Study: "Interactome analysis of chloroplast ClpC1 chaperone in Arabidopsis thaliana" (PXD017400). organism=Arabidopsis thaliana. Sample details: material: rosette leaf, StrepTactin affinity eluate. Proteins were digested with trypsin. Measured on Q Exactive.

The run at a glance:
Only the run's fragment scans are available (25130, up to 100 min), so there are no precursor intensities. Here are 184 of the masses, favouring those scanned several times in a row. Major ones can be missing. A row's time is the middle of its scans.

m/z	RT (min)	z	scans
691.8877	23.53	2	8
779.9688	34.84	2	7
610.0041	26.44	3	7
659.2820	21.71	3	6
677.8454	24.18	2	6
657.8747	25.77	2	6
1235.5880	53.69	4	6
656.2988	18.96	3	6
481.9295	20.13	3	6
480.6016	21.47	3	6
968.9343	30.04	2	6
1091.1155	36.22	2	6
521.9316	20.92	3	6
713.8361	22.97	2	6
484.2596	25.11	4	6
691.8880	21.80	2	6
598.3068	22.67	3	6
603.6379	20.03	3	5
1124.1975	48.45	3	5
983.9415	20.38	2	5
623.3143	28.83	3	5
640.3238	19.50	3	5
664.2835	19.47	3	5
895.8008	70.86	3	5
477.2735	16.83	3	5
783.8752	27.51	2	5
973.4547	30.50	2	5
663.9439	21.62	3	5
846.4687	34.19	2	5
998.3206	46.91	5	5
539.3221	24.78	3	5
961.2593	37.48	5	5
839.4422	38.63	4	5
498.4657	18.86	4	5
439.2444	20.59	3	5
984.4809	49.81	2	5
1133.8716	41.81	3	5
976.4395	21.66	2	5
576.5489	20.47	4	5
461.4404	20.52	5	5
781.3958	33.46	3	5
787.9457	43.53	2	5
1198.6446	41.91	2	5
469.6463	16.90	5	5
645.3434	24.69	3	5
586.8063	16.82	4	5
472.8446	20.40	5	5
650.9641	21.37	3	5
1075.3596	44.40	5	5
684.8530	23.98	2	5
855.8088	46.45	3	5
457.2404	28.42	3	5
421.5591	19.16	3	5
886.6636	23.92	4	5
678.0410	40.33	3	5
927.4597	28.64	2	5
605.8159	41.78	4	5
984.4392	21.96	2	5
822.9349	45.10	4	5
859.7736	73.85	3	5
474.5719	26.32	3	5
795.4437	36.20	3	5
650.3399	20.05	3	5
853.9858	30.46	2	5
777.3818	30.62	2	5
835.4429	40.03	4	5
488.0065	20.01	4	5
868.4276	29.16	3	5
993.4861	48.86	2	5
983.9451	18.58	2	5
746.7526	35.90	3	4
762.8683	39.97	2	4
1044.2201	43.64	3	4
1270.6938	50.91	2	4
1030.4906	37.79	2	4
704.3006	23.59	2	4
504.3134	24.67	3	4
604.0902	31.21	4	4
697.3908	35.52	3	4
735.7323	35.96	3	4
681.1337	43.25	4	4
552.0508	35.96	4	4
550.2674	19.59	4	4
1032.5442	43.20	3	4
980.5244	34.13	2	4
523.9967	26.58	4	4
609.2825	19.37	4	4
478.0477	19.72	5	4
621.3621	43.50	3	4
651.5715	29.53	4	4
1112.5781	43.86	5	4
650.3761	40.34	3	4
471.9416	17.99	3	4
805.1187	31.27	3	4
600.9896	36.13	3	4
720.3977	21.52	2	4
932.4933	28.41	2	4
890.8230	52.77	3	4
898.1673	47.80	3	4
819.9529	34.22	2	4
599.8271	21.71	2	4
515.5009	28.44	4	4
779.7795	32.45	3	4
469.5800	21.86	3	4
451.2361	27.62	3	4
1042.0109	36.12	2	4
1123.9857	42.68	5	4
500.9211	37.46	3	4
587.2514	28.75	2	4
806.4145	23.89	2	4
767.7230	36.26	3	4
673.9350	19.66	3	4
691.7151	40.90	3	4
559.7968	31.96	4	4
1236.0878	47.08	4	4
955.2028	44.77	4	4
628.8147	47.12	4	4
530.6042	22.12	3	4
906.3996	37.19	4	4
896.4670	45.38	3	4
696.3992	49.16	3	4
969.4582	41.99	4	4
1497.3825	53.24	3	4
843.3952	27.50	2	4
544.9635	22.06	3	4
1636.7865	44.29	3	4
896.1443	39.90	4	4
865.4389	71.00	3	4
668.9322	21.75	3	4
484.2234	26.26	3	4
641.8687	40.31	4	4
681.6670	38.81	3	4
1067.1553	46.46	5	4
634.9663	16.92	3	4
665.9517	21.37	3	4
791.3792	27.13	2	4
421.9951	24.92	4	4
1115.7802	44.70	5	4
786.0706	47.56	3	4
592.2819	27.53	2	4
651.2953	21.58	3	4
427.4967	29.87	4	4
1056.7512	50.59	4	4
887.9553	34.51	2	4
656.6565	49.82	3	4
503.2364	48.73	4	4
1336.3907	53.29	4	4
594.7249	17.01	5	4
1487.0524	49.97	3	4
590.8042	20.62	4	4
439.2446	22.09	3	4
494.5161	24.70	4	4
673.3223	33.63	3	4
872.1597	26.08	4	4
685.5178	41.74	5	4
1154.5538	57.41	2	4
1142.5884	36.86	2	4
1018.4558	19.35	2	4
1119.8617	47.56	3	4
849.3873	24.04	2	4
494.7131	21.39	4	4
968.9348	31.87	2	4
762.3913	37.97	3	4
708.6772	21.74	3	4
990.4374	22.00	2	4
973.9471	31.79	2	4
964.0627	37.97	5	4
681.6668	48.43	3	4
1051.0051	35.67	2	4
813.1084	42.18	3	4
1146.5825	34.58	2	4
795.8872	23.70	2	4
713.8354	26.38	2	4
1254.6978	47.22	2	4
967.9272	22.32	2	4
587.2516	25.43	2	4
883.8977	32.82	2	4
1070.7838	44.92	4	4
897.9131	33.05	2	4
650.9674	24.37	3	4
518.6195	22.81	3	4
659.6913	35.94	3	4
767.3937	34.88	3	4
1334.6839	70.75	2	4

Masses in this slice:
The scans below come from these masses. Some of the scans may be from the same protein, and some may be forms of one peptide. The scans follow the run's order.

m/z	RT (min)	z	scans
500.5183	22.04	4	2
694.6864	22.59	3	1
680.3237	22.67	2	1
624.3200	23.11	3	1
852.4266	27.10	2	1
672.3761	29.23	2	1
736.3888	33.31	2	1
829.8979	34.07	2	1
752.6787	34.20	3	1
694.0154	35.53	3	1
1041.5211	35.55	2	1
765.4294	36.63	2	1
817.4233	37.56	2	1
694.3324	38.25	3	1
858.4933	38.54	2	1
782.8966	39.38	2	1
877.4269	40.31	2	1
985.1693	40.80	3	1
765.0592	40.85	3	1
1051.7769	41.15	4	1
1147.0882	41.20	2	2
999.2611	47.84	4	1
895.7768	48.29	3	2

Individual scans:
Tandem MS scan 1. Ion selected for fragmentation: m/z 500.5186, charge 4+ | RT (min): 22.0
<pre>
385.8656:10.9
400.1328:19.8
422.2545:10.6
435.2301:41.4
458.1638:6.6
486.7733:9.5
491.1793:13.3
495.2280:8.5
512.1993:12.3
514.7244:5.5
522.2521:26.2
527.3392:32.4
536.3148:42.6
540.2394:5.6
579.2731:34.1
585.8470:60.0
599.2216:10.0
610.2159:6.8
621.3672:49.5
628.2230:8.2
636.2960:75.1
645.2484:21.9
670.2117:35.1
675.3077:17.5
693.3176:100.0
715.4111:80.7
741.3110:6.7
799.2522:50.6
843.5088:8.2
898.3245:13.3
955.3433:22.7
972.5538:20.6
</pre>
Best hit: SNEAENIAVVEKPLKSDR
Confidence: 90%
Source protein: Isoamylase 1, chloroplastic (ISA1, O04196)
Marked peaks: 715.4111 y(6); 843.5088 y(7); 422.2545 y(7)++; 972.5538 y(8); 486.7733 y(8)++; 536.3148 y(9)++; 585.8470 y(10)++; 621.3672 y(11)++; 645.2484 b(6); 628.2230 b(6)-NH3; 741.3110 b(7)-NH3

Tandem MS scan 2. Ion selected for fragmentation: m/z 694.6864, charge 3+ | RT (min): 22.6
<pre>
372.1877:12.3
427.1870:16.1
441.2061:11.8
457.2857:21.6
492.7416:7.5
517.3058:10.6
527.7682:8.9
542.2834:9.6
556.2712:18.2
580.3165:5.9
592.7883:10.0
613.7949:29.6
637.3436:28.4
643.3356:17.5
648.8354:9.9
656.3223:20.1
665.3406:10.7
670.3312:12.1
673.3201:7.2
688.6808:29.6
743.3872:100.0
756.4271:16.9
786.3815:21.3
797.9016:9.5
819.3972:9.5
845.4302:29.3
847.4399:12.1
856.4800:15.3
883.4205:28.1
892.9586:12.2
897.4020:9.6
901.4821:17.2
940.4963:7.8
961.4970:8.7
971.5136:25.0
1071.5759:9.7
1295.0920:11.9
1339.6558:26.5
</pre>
Best hit: GDGQDKGKPEVDLPEAEIGK
Confidence: 90%
Source protein: Glutamate--tRNA ligase, cytoplasmic (At5g26710, O82462)
Marked peaks: 517.3058 y(5); 743.3872 y(7); 856.4800 y(8); 971.5136 y(9); 648.8354 y(12)++; 786.3815 b(8); 883.4205 b(9); 556.2712 b(11)++; 613.7949 b(12)++; 1339.6558 b(13); 670.3312 b(13)++; 688.6808 prec-H2O+++; 372.1877 internal QDK; 427.1870 internal PEAE

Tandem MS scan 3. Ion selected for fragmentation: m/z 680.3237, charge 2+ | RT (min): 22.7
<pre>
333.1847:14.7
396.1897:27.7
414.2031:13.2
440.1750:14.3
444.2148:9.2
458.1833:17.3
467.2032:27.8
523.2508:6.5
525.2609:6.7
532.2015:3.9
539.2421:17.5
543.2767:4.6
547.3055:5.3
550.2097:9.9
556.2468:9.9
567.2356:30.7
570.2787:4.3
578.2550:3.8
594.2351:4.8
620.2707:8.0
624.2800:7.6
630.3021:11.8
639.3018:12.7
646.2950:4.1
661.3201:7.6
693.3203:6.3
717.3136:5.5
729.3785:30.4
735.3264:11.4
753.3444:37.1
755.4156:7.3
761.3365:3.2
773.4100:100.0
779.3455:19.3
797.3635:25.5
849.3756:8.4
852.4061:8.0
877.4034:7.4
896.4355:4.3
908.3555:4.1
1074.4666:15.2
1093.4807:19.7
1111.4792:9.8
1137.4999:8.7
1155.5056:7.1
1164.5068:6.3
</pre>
Best hit: no peptide assigned

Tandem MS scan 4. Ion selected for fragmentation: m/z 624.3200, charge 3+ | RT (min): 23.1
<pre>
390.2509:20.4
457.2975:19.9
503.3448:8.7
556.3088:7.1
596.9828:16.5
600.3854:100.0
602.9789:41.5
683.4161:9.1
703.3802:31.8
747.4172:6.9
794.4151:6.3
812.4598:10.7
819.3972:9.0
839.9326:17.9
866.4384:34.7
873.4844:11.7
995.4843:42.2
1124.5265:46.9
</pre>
Best hit: KGLQEFYEEM(ox)PISKR
Confidence: 99%
Source protein: Alpha-amylase 3, chloroplastic (AMY3, Q94A41)
Marked peaks: 390.2509 y(3); 600.3854 y(5); 747.4172 y(6); 556.3088 b(5); 703.3802 b(6); 866.4384 b(7); 995.4843 b(8); 1124.5265 b(9); 683.4161 y(6)-CH4SO; 812.4598 y(7)-CH4SO

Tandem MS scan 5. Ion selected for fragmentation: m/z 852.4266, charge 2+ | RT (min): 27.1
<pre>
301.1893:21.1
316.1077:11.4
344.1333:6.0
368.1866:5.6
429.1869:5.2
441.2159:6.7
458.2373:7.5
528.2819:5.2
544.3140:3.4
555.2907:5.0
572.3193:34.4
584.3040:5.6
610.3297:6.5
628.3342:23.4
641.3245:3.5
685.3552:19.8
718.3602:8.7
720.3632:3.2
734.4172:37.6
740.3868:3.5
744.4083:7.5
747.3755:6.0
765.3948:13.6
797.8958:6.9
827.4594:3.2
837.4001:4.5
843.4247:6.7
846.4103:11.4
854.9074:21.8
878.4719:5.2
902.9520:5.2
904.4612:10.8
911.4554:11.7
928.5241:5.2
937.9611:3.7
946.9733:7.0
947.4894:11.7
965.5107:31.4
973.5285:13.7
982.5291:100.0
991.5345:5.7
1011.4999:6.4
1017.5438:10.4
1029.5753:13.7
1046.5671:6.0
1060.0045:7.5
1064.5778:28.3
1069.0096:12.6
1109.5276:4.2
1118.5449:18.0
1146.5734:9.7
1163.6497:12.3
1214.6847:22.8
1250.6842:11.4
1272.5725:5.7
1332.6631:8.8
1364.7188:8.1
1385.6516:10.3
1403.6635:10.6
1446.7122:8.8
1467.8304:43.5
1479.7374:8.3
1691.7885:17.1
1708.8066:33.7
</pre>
Best hit: EKNWELSVGC(cam)SIPGK
Confidence: 90%
Source protein: Alpha-amylase 3, chloroplastic (AMY3, Q94A41)
Marked peaks: 301.1893 y(3); 718.3602 y(7); 904.4612 y(9); 1017.5438 y(10); 1146.5734 y(11); 1332.6631 y(12); 1446.7122 y(13); 1403.6635 b(12); 1272.5725 b(11)-H2O; 1385.6516 b(12)-H2O; 843.4247 prec-H2O++

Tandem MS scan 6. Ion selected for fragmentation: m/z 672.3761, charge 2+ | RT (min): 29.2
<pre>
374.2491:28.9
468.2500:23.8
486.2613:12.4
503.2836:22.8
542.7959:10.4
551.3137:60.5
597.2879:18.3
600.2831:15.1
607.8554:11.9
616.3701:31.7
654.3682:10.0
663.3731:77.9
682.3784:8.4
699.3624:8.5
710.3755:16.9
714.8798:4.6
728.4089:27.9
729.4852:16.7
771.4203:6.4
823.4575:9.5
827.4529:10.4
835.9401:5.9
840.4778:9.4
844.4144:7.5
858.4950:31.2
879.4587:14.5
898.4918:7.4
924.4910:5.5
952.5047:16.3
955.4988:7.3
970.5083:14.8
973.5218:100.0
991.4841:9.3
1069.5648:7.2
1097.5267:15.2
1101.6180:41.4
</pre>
Best hit: ELKDEILEVAGK
Confidence: 99%
Source protein: Magnesium-chelatase subunit ChlD, chloroplastic (CHLD, Q9SJE1)
Marked peaks: 503.2836 y(5); 616.3701 y(6); 858.4950 y(8); 973.5218 y(9); 1101.6180 y(10); 551.3137 y(10)++; 607.8554 y(11)++; 486.2613 b(4); 970.5083 b(8); 840.4778 y(8)-H2O; 542.7959 y(10)-NH3++; 468.2500 b(4)-H2O; 597.2879 b(5)-H2O; 710.3755 b(6)-H2O; 823.4575 b(7)-H2O; 952.5047 b(8)-H2O; 663.3731 prec-H2O++

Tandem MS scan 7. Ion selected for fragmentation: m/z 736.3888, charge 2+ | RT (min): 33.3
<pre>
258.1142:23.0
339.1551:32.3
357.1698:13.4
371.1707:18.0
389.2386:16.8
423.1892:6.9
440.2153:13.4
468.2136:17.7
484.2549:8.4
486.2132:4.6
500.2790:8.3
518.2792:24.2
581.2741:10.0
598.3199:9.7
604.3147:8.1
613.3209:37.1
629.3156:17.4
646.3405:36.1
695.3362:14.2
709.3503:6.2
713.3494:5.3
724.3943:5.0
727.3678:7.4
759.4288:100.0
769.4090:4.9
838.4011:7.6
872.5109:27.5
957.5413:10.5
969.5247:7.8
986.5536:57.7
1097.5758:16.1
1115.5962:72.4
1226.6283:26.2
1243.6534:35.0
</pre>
Best hit: EVQENILQEIEK
Confidence: 99%
Source protein: Alpha-amylase 3, chloroplastic (AMY3, Q94A41)
Marked peaks: 389.2386 y(3); 518.2792 y(4); 646.3405 y(5); 759.4288 y(6); 872.5109 y(7); 986.5536 y(8); 1115.5962 y(9); 1243.6534 y(10); 357.1698 b(3); 486.2132 b(4); 713.3494 b(6); 500.2790 y(4)-H2O; 629.3156 y(5)-NH3; 969.5247 y(8)-NH3; 1097.5758 y(9)-H2O; 1226.6283 y(10)-NH3; 613.3209 y(10)-H2O++; 468.2136 b(4)-H2O; 695.3362 b(6)-H2O; 727.3678 prec-H2O++

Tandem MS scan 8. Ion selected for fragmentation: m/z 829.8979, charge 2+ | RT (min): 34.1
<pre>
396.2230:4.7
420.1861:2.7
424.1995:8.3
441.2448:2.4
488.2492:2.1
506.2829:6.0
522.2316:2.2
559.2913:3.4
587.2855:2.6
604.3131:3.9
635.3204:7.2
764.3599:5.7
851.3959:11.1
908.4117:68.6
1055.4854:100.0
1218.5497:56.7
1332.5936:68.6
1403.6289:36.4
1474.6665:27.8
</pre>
Best hit: ALAANYFGSEESMLR
Confidence: 99%
Source protein: Chaperone protein ClpD, chloroplastic (CLPD, P42762)
Marked peaks: 635.3204 y(5); 764.3599 y(6); 851.3959 y(7); 908.4117 y(8); 1055.4854 y(9); 1218.5497 y(10); 1332.5936 y(11); 1403.6289 y(12); 1474.6665 y(13); 441.2448 b(5); 604.3131 b(6); 587.2855 b(6)-NH3; 420.1861 internal AANY

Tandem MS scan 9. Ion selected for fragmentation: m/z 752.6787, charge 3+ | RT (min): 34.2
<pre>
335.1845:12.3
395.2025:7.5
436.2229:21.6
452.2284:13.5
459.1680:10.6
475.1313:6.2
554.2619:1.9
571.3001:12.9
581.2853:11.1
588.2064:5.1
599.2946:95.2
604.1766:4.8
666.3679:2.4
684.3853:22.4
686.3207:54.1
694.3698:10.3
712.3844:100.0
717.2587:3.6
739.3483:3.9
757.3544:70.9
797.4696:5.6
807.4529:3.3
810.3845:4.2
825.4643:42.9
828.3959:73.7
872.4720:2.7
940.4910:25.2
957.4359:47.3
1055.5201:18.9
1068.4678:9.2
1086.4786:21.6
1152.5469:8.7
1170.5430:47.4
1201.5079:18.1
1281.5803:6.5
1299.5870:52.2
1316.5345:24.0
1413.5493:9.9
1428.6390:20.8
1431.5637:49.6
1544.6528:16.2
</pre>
Best hit: HGSIGFILDDDEEAASYTGMK
Confidence: 98%
Source protein: Chaperone protein ClpD, chloroplastic (CLPD, P42762)
Marked peaks: 436.2229 y(4); 686.3207 y(6); 757.3544 y(7); 828.3959 y(8); 957.4359 y(9); 1086.4786 y(10); 1201.5079 y(11); 1316.5345 y(12); 1431.5637 y(13); 1544.6528 y(14); 395.2025 b(4); 452.2284 b(5); 599.2946 b(6); 712.3844 b(7); 825.4643 b(8); 940.4910 b(9); 1055.5201 b(10); 1170.5430 b(11); 1299.5870 b(12); 1428.6390 b(13); 739.3483 y(7)-H2O; 810.3845 y(8)-H2O; 1068.4678 y(10)-H2O; 1413.5493 y(13)-H2O; 581.2853 b(6)-H2O; 694.3698 b(7)-H2O; 807.4529 b(8)-H2O; 1152.5469 b(11)-H2O; 1281.5803 b(12)-H2O; 571.3001 a(6); 684.3853 a(7); 797.4696 a(8); 475.1313 internal DDDE

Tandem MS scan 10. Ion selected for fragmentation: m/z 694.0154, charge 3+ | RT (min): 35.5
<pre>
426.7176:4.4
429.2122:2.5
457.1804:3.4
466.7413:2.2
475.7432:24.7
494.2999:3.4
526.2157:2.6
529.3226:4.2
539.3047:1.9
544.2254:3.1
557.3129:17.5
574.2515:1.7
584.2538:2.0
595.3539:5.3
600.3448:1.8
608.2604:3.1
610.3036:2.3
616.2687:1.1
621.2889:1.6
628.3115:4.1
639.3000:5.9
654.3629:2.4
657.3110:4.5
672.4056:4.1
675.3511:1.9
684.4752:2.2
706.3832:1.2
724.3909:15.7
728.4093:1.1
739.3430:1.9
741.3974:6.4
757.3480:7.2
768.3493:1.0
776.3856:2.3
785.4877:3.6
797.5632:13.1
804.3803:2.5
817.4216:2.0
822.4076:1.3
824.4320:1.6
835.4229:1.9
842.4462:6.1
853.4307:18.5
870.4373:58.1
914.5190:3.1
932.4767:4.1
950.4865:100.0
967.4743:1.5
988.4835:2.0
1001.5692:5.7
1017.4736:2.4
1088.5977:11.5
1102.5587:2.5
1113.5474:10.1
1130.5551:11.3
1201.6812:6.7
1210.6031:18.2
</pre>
Best hit: KWEIPSEPYPEETSLFK
Confidence: 99%
Source protein: Alpha-amylase 3, chloroplastic (AMY3, Q94A41)
Marked peaks: 494.2999 y(4); 595.3539 y(5); 724.3909 y(6); 853.4307 y(7); 950.4865 y(8); 475.7432 y(8)++; 1113.5474 y(9); 1210.6031 y(10); 557.3129 b(4); 654.3629 b(5); 741.3974 b(6); 870.4373 b(7); 1130.5551 b(9); 706.3832 y(6)-H2O; 835.4229 y(7)-H2O; 932.4767 y(8)-H2O; 466.7413 y(8)-H2O++; 539.3047 b(4)-H2O; 426.7176 b(7)-H2O++; 842.4462 a(7); 1102.5587 a(9); 429.2122 internal WEI; 544.2254 internal PEETS; 574.2515 internal PSEPY; 657.3110 internal PEETSL

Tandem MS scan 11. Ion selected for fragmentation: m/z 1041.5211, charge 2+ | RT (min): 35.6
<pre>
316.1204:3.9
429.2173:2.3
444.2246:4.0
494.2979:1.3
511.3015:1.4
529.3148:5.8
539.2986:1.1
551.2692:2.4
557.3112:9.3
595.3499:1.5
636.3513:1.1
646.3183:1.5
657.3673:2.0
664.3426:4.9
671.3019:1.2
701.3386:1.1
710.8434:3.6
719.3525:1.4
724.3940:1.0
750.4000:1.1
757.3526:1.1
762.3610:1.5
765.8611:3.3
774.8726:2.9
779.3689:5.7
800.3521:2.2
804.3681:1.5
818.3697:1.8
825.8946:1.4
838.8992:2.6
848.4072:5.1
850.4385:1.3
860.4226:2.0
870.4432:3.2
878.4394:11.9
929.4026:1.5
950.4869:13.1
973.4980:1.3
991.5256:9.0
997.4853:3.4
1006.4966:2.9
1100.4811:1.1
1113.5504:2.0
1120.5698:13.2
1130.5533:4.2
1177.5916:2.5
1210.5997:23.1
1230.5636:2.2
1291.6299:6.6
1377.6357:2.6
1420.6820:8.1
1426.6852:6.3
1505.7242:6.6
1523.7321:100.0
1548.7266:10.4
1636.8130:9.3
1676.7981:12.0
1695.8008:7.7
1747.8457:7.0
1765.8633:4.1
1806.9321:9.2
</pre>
Best hit: KWEIPSEPYPEETSLFK isolated at M+2
Confidence: 99%
Source protein: Alpha-amylase 3, chloroplastic (AMY3, Q94A41)
Marked peaks: 494.2979 y(4); 595.3499 y(5); 724.3940 y(6); 950.4869 y(8); 1113.5504 y(9); 1210.5997 y(10); 1426.6852 y(12); 1523.7321 y(13); 762.3610 y(13)++; 1636.8130 y(14); 1765.8633 y(15); 444.2246 b(3); 557.3112 b(4); 870.4432 b(7); 1130.5533 b(9); 1505.7242 y(13)-H2O; 1747.8457 y(15)-H2O; 539.2986 b(4)-H2O; 636.3513 b(5)-H2O; 529.3148 a(4); 429.2173 internal WEI; 671.3019 internal PSEPYP

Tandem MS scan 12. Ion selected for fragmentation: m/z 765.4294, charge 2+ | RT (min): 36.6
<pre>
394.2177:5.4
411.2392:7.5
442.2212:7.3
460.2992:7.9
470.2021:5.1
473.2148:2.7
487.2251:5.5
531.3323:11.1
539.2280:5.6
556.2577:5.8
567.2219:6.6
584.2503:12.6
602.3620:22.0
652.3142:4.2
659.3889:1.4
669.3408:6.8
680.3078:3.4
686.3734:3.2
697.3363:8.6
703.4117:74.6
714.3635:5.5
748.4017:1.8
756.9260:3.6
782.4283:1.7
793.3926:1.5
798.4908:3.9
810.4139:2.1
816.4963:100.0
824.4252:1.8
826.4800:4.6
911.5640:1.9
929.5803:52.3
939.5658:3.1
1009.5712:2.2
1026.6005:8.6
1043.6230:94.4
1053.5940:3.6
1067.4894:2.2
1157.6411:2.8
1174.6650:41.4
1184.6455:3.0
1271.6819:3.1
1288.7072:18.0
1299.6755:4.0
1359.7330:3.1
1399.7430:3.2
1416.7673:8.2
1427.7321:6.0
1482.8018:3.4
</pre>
Best hit: LGANMNLLTAAALTR
Confidence: 99%
Source protein: Chaperone protein ClpD, chloroplastic (CLPD, P42762)
Marked peaks: 602.3620 y(6); 703.4117 y(7); 816.4963 y(8); 929.5803 y(9); 1043.6230 y(10); 1174.6650 y(11); 1288.7072 y(12); 1359.7330 y(13); 1416.7673 y(14); 714.3635 b(7); 798.4908 y(8)-H2O; 911.5640 y(9)-H2O; 1026.6005 y(10)-NH3; 1157.6411 y(11)-NH3; 1271.6819 y(12)-NH3; 1399.7430 y(14)-NH3; 584.2503 b(6)-NH3; 697.3363 b(7)-NH3; 810.4139 b(8)-NH3

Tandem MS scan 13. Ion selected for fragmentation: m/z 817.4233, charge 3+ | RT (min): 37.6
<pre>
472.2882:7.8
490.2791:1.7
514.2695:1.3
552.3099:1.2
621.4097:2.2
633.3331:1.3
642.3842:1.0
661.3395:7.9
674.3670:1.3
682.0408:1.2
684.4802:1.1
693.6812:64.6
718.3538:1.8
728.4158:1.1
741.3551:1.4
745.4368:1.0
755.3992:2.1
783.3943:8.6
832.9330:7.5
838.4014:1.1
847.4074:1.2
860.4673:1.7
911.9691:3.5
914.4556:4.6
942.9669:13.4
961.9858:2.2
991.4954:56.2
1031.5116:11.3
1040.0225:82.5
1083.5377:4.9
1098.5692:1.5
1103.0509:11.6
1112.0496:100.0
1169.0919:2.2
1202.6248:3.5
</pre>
Best hit: LIGSPPGYVGFEEGGMLTEAIRR isolated at M+1
Confidence: 90%
Source protein: Chaperone protein ClpD, chloroplastic (CLPD, P42762)
Marked peaks: 745.4368 y(6); 552.3099 y(10)++; 783.3943 y(14)++; 832.9330 y(15)++; 914.4556 y(16)++; 942.9669 y(17)++; 991.4954 y(18)++; 1040.0225 y(19)++; 1083.5377 y(20)++; 1112.0496 y(21)++; 728.4158 y(6)-NH3; 1031.5116 y(19)-NH3++; 1103.0509 y(21)-H2O++; 514.2695 internal PPGYV

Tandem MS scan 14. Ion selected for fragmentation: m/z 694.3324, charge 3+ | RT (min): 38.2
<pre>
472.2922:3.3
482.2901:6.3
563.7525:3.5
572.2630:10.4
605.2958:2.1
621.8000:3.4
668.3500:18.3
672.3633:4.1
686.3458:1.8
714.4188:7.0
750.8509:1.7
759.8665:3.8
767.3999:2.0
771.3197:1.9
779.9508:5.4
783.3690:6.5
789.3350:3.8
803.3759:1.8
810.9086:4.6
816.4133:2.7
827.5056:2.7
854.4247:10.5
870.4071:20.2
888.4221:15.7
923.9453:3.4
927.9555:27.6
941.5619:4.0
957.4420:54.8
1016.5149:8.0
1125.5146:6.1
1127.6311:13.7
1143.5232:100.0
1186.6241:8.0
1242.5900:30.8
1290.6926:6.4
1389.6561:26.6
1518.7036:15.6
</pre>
Best hit: SFGSALEFVWSSDGEHAVR
Confidence: 99%
Source protein: Coatomer subunit beta'-1 (At1g79990, Q9CAA0)
Marked peaks: 482.2901 y(4); 668.3500 y(6); 783.3690 y(7); 870.4071 y(8); 957.4420 y(9); 1143.5232 y(10); 572.2630 y(10)++; 1242.5900 y(11); 621.8000 y(11)++; 1389.6561 y(12); 1518.7036 y(13); 759.8665 y(13)++; 923.9453 y(17)++; 1125.5146 y(10)-H2O; 563.7525 y(10)-NH3++; 750.8509 y(13)-H2O++

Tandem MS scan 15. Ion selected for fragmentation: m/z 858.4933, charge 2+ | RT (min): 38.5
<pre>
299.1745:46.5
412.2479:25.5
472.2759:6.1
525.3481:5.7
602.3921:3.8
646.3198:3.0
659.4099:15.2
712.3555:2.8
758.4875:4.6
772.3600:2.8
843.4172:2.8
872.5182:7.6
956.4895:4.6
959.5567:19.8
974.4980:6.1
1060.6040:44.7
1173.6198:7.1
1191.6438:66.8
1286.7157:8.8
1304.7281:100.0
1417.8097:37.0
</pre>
Best hit: NALIIMTSNVGSLAIAK
Confidence: 99%
Source protein: Chaperone protein ClpD, chloroplastic (CLPD, P42762)
Marked peaks: 602.3921 y(6); 659.4099 y(7); 758.4875 y(8); 872.5182 y(9); 959.5567 y(10); 1060.6040 y(11); 1191.6438 y(12); 1304.7281 y(13); 1417.8097 y(14); 299.1745 b(3); 412.2479 b(4); 525.3481 b(5); 1173.6198 y(12)-H2O; 1286.7157 y(13)-H2O

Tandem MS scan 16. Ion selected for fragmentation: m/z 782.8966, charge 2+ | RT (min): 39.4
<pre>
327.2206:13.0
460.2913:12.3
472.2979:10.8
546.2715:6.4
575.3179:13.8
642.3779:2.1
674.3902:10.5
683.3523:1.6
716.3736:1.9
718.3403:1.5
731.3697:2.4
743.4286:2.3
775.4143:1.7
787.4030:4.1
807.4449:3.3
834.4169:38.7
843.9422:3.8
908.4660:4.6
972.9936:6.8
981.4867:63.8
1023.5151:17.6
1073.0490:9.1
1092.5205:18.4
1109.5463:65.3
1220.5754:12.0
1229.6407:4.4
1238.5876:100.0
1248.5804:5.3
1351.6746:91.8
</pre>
Best hit: NVLEQFC(cam)VDLTAR
Confidence: 99%
Source protein: Chaperone protein ClpD, chloroplastic (CLPD, P42762)
Marked peaks: 460.2913 y(4); 575.3179 y(5); 674.3902 y(6); 834.4169 y(7); 981.4867 y(8); 1109.5463 y(9); 1238.5876 y(10); 1351.6746 y(11); 731.3697 b(6); 1092.5205 y(9)-NH3; 546.2715 y(9)-H2O++; 1220.5754 y(10)-H2O

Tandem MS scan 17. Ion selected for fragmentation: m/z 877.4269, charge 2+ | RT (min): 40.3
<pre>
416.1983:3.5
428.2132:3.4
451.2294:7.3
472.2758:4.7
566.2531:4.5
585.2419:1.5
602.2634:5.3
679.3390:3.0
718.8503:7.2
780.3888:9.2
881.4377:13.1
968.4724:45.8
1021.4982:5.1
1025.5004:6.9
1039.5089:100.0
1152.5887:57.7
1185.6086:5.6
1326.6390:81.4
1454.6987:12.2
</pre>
Best hit: GELQC(pam)IASTTLDEFR
Confidence: 90%
Source protein: Chaperone protein ClpD, chloroplastic (CLPD, P42762)
Marked peaks: 451.2294 y(3); 566.2531 y(4); 679.3390 y(5); 780.3888 y(6); 881.4377 y(7); 968.4724 y(8); 1039.5089 y(9); 1152.5887 y(10); 1326.6390 y(11); 1454.6987 y(12); 428.2132 b(4); 602.2634 b(5); 1021.4982 y(9)-H2O; 718.8503 y(12)-H2O++; 585.2419 b(5)-NH3; 416.1983 internal LQC(pam)

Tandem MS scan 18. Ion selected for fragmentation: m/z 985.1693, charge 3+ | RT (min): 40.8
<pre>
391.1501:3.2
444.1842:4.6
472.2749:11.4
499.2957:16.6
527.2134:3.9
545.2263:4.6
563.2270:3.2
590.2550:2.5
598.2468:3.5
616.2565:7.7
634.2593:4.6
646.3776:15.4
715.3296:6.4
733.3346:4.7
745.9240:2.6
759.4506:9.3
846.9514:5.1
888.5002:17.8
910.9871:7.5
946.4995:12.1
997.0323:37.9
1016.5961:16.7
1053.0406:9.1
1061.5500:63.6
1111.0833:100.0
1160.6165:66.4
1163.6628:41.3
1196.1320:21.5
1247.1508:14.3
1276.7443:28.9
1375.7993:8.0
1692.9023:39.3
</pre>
Best hit: ATSSDTAVVETAQSDDVIFKEIFPVQR
Confidence: 99%
Source protein: Alpha-amylase 3, chloroplastic (AMY3, Q94A41)
Marked peaks: 499.2957 y(4); 646.3776 y(5); 759.4506 y(6); 888.5002 y(7); 1016.5961 y(8); 1163.6628 y(9); 1276.7443 y(10); 1375.7993 y(11); 745.9240 y(12)++; 1692.9023 y(14); 846.9514 y(14)++; 910.9871 y(15)++; 946.4995 y(16)++; 997.0323 y(17)++; 1061.5500 y(18)++; 1111.0833 y(19)++; 1160.6165 y(20)++; 1196.1320 y(21)++; 563.2270 b(6); 634.2593 b(7); 733.3346 b(8); 1053.0406 y(18)-NH3++; 545.2263 b(6)-H2O; 616.2565 b(7)-H2O; 715.3296 b(8)-H2O; 391.1501 internal TSSD

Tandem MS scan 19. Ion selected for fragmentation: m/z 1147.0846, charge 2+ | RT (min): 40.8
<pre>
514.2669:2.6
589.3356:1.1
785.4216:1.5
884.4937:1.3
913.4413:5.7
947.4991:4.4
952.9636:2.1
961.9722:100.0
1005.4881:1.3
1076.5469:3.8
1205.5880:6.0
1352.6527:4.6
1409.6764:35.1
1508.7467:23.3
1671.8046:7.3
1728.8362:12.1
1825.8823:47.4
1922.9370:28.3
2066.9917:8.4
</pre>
Best hit: LIGSPPGYVGFEEGGMLTEAIR
Confidence: 99%
Source protein: Chaperone protein ClpD, chloroplastic (CLPD, P42762)
Marked peaks: 589.3356 y(5); 947.4991 y(9); 1076.5469 y(10); 1205.5880 y(11); 1352.6527 y(12); 1409.6764 y(13); 1508.7467 y(14); 1671.8046 y(15); 1728.8362 y(16); 1825.8823 y(17); 913.4413 y(17)++; 1922.9370 y(18); 961.9722 y(18)++; 1005.4881 y(19)++; 2066.9917 y(20); 785.4216 b(8); 884.4937 b(9); 952.9636 y(18)-H2O++; 514.2669 internal PPGYV

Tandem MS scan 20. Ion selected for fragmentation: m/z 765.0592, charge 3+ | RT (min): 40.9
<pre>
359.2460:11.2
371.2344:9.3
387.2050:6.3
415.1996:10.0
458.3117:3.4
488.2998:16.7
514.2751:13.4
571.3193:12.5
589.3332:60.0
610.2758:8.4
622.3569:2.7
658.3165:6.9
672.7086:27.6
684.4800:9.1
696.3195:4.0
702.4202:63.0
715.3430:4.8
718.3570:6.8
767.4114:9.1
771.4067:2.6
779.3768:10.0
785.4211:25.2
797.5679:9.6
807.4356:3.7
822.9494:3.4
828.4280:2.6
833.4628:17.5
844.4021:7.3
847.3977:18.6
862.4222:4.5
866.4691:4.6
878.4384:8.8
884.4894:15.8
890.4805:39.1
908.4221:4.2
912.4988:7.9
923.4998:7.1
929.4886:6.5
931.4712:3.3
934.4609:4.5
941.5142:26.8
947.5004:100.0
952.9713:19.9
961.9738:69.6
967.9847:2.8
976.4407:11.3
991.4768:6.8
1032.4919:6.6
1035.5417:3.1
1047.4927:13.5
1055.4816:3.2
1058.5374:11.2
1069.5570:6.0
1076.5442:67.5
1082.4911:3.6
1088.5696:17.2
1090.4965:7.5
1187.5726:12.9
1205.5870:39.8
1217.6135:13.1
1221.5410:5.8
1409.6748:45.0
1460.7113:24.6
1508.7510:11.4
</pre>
The same neutral mass as scan 19, in a different charge state and at about the same time. Recurring here: scan 19's b(9), y(5), y(9), y(10), y(11), y(13), y(14) and y(18)++.
Best hit: LIGSPPGYVGFEEGGMLTEAIR
Confidence: 99%
Source protein: Chaperone protein ClpD, chloroplastic (CLPD, P42762)
Marked peaks: 359.2460 y(3); 589.3332 y(5); 702.4202 y(6); 833.4628 y(7); 890.4805 y(8); 947.5004 y(9); 1076.5442 y(10); 1205.5870 y(11); 1409.6748 y(13); 1508.7510 y(14); 961.9738 y(18)++; 371.2344 b(4); 622.3569 b(7); 785.4211 b(8); 884.4894 b(9); 941.5142 b(10); 1088.5696 b(11); 1217.6135 b(12); 1460.7113 b(15); 571.3193 y(5)-H2O; 929.4886 y(9)-H2O; 1058.5374 y(10)-H2O; 1187.5726 y(11)-H2O; 952.9713 y(18)-H2O++; 767.4114 b(8)-H2O; 866.4691 b(9)-H2O; 923.4998 b(10)-H2O; 415.1996 internal PPGY

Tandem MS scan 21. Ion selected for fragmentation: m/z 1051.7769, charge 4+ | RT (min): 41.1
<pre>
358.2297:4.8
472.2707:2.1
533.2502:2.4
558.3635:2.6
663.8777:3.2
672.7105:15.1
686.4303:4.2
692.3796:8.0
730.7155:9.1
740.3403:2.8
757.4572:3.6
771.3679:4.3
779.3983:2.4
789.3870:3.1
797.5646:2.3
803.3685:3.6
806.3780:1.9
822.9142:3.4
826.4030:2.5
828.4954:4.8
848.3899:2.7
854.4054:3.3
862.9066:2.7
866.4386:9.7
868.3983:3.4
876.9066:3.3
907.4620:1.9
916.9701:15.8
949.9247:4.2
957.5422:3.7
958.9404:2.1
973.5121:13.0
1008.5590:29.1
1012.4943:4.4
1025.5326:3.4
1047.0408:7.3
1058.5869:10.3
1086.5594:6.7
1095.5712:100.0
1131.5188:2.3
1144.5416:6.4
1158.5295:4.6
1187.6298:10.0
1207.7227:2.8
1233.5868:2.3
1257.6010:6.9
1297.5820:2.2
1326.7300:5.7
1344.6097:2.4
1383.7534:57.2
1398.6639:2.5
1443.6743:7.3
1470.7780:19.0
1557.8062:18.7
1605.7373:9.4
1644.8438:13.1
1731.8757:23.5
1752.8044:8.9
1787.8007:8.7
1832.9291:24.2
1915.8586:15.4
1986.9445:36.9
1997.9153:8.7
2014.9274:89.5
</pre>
Best hit: LNENTWLNYRGEDFYVPFLTSSSSPVETEAAQVSKPK
Confidence: 99%
Source protein: Alpha-amylase 3, chloroplastic (AMY3, Q94A41)
Marked peaks: 558.3635 y(5); 686.4303 y(6); 757.4572 y(7); 828.4954 y(8); 957.5422 y(9); 1058.5869 y(10); 1187.6298 y(11); 1383.7534 y(13); 692.3796 y(13)++; 1470.7780 y(14); 1557.8062 y(15); 1644.8438 y(16); 822.9142 y(16)++; 1731.8757 y(17); 866.4386 y(17)++; 1832.9291 y(18); 916.9701 y(18)++; 973.5121 y(19)++; 1047.0408 y(20)++; 1095.5712 y(21)++; 730.7155 y(21)+++; 1605.7373 b(13); 803.3685 b(13)++; 1752.8044 b(14); 876.9066 b(14)++; 1915.8586 b(15); 2014.9274 b(16); 1086.5594 y(21)-H2O++; 740.3403 b(6)-H2O; 854.4054 b(7)-NH3; 1131.5188 b(9)-NH3; 868.3983 b(14)-NH3++; 949.9247 b(15)-NH3++; 1997.9153 b(16)-NH3; 1986.9445 a(16)

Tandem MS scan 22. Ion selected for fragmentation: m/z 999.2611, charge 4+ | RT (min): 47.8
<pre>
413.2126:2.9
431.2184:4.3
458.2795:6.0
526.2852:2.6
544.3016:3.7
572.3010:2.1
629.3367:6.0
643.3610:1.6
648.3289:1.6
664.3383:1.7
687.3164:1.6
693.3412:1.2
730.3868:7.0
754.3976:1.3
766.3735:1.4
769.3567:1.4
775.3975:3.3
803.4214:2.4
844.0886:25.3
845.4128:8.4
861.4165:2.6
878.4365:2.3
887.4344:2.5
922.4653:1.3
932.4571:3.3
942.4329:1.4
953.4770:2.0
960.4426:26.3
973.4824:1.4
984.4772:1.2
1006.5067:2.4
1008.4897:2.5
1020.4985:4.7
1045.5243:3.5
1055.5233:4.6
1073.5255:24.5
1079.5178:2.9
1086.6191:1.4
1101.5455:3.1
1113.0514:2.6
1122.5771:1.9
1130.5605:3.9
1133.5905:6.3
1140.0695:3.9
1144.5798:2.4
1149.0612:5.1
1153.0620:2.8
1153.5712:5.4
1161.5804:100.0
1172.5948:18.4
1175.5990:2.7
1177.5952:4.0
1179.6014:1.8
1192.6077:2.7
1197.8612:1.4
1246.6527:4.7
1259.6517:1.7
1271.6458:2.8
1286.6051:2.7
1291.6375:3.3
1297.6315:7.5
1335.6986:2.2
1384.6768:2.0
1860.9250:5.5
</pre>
Best hit: TVTEIVEDPLSEAFLAGSFKPGDTAFVVLDDTGNPSVR
Confidence: 90%
Source protein: Chaperone protein ClpD, chloroplastic (CLPD, P42762)
Marked peaks: 458.2795 y(4); 629.3367 y(6); 730.3868 y(7); 845.4128 y(8); 960.4426 y(9); 1073.5255 y(10); 1172.5948 y(11); 1271.6458 y(12); 1140.0695 y(22)++; 1175.5990 y(23)++; 431.2184 b(4); 544.3016 b(5); 643.3610 b(6); 887.4344 b(8); 984.4772 b(9); 1384.6768 b(13); 1860.9250 b(36)++; 942.4329 y(9)-H2O; 1055.5233 y(10)-H2O; 526.2852 b(5)-H2O; 754.3976 b(7)-H2O

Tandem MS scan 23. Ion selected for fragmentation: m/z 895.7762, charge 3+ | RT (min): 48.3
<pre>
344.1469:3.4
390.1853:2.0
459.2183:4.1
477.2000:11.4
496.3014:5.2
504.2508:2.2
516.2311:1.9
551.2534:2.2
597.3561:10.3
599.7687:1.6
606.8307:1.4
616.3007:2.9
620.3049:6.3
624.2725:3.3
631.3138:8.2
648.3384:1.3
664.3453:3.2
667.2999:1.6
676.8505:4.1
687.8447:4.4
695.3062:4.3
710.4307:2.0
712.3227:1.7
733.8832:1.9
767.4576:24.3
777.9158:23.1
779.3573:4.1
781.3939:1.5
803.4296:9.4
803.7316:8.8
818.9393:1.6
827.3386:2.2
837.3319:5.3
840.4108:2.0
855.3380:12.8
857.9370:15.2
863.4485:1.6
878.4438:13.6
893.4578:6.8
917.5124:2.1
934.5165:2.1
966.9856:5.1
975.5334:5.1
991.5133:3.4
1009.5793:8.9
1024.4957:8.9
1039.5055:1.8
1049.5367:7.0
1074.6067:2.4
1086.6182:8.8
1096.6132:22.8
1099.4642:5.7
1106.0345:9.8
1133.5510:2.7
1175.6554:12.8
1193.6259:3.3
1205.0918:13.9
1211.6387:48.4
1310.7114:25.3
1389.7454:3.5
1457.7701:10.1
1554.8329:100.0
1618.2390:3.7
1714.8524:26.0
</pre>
Best hit: IYPTYDFAC(cam)PFVDSLEGITHALR
Confidence: 99%
Source protein: Glutamate--tRNA ligase, cytoplasmic (At5g26710, O82462)
Marked peaks: 496.3014 y(4); 597.3561 y(5); 710.4307 y(6); 767.4576 y(7); 1009.5793 y(9); 1096.6132 y(10); 1211.6387 y(11); 1310.7114 y(12); 1457.7701 y(13); 1554.8329 y(14); 777.9158 y(14)++; 1714.8524 y(15); 857.9370 y(15)++; 893.4578 y(16)++; 966.9856 y(17)++; 1024.4957 y(18)++; 1106.0345 y(19)++; 1205.0918 y(21)++; 1193.6259 y(11)-H2O; 620.3049 b(5)-H2O; 477.2000 internal PTYD; 624.2725 internal PTYDF; 695.3062 internal PTYDFA

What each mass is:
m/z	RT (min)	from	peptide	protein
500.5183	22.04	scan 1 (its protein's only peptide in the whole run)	SNEAENIAVVEKPLKSDR	ISA1 (rests on one peptide)
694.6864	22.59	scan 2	GDGQDKGKPEVDLPEAEIGK	At5g26710
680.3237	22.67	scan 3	unknown	-
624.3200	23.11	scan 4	KGLQEFYEEM(ox)PISKR	AMY3
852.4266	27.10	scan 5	EKNWELSVGC(cam)SIPGK	AMY3
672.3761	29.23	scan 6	ELKDEILEVAGK	CHLD
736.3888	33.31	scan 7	EVQENILQEIEK	AMY3
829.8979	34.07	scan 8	ALAANYFGSEESMLR	CLPD
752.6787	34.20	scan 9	HGSIGFILDDDEEAASYTGMK	CLPD
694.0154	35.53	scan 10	KWEIPSEPYPEETSLFK	AMY3
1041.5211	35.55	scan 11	KWEIPSEPYPEETSLFK isolated at M+2	AMY3
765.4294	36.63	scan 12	LGANMNLLTAAALTR	CLPD
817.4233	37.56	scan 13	LIGSPPGYVGFEEGGMLTEAIRR isolated at M+1	CLPD
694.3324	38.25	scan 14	SFGSALEFVWSSDGEHAVR	At1g79990
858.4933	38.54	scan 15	NALIIMTSNVGSLAIAK	CLPD
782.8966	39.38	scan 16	NVLEQFC(cam)VDLTAR	CLPD
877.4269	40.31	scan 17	GELQC(pam)IASTTLDEFR	CLPD
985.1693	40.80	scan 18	ATSSDTAVVETAQSDDVIFKEIFPVQR	AMY3
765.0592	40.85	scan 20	LIGSPPGYVGFEEGGMLTEAIR	CLPD
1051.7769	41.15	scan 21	LNENTWLNYRGEDFYVPFLTSSSSPVETEAAQVSKPK	AMY3
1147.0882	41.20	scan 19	LIGSPPGYVGFEEGGMLTEAIR	CLPD
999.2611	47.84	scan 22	TVTEIVEDPLSEAFLAGSFKPGDTAFVVLDDTGNPSVR	CLPD
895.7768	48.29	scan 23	IYPTYDFAC(cam)PFVDSLEGITHALR	At5g26710

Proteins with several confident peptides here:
- Scans 2 and 23: 2 peptides of Glutamate--tRNA ligase, cytoplasmic (At5g26710, O82462). These scans cover residues 194-213 and 389-411 of its 719 residues.
- Scans 4, 5, 7, 10, 11, 18 and 21: 6 peptides of Alpha-amylase 3, chloroplastic (AMY3, Q94A41). These scans cover residues 66-92, 109-123, 257-271, 316-332, 368-404 and 443-454 of its 887 residues.
- Scans 8, 9, 12, 13, 15, 16, 17, 19, 20 and 22: 9 peptides of Chaperone protein ClpD, chloroplastic (CLPD, P42762). These scans cover residues 215-229, 269-281, 420-434, 676-690, 705-727, 770-786, 789-809 and 891-928 of its 945 residues.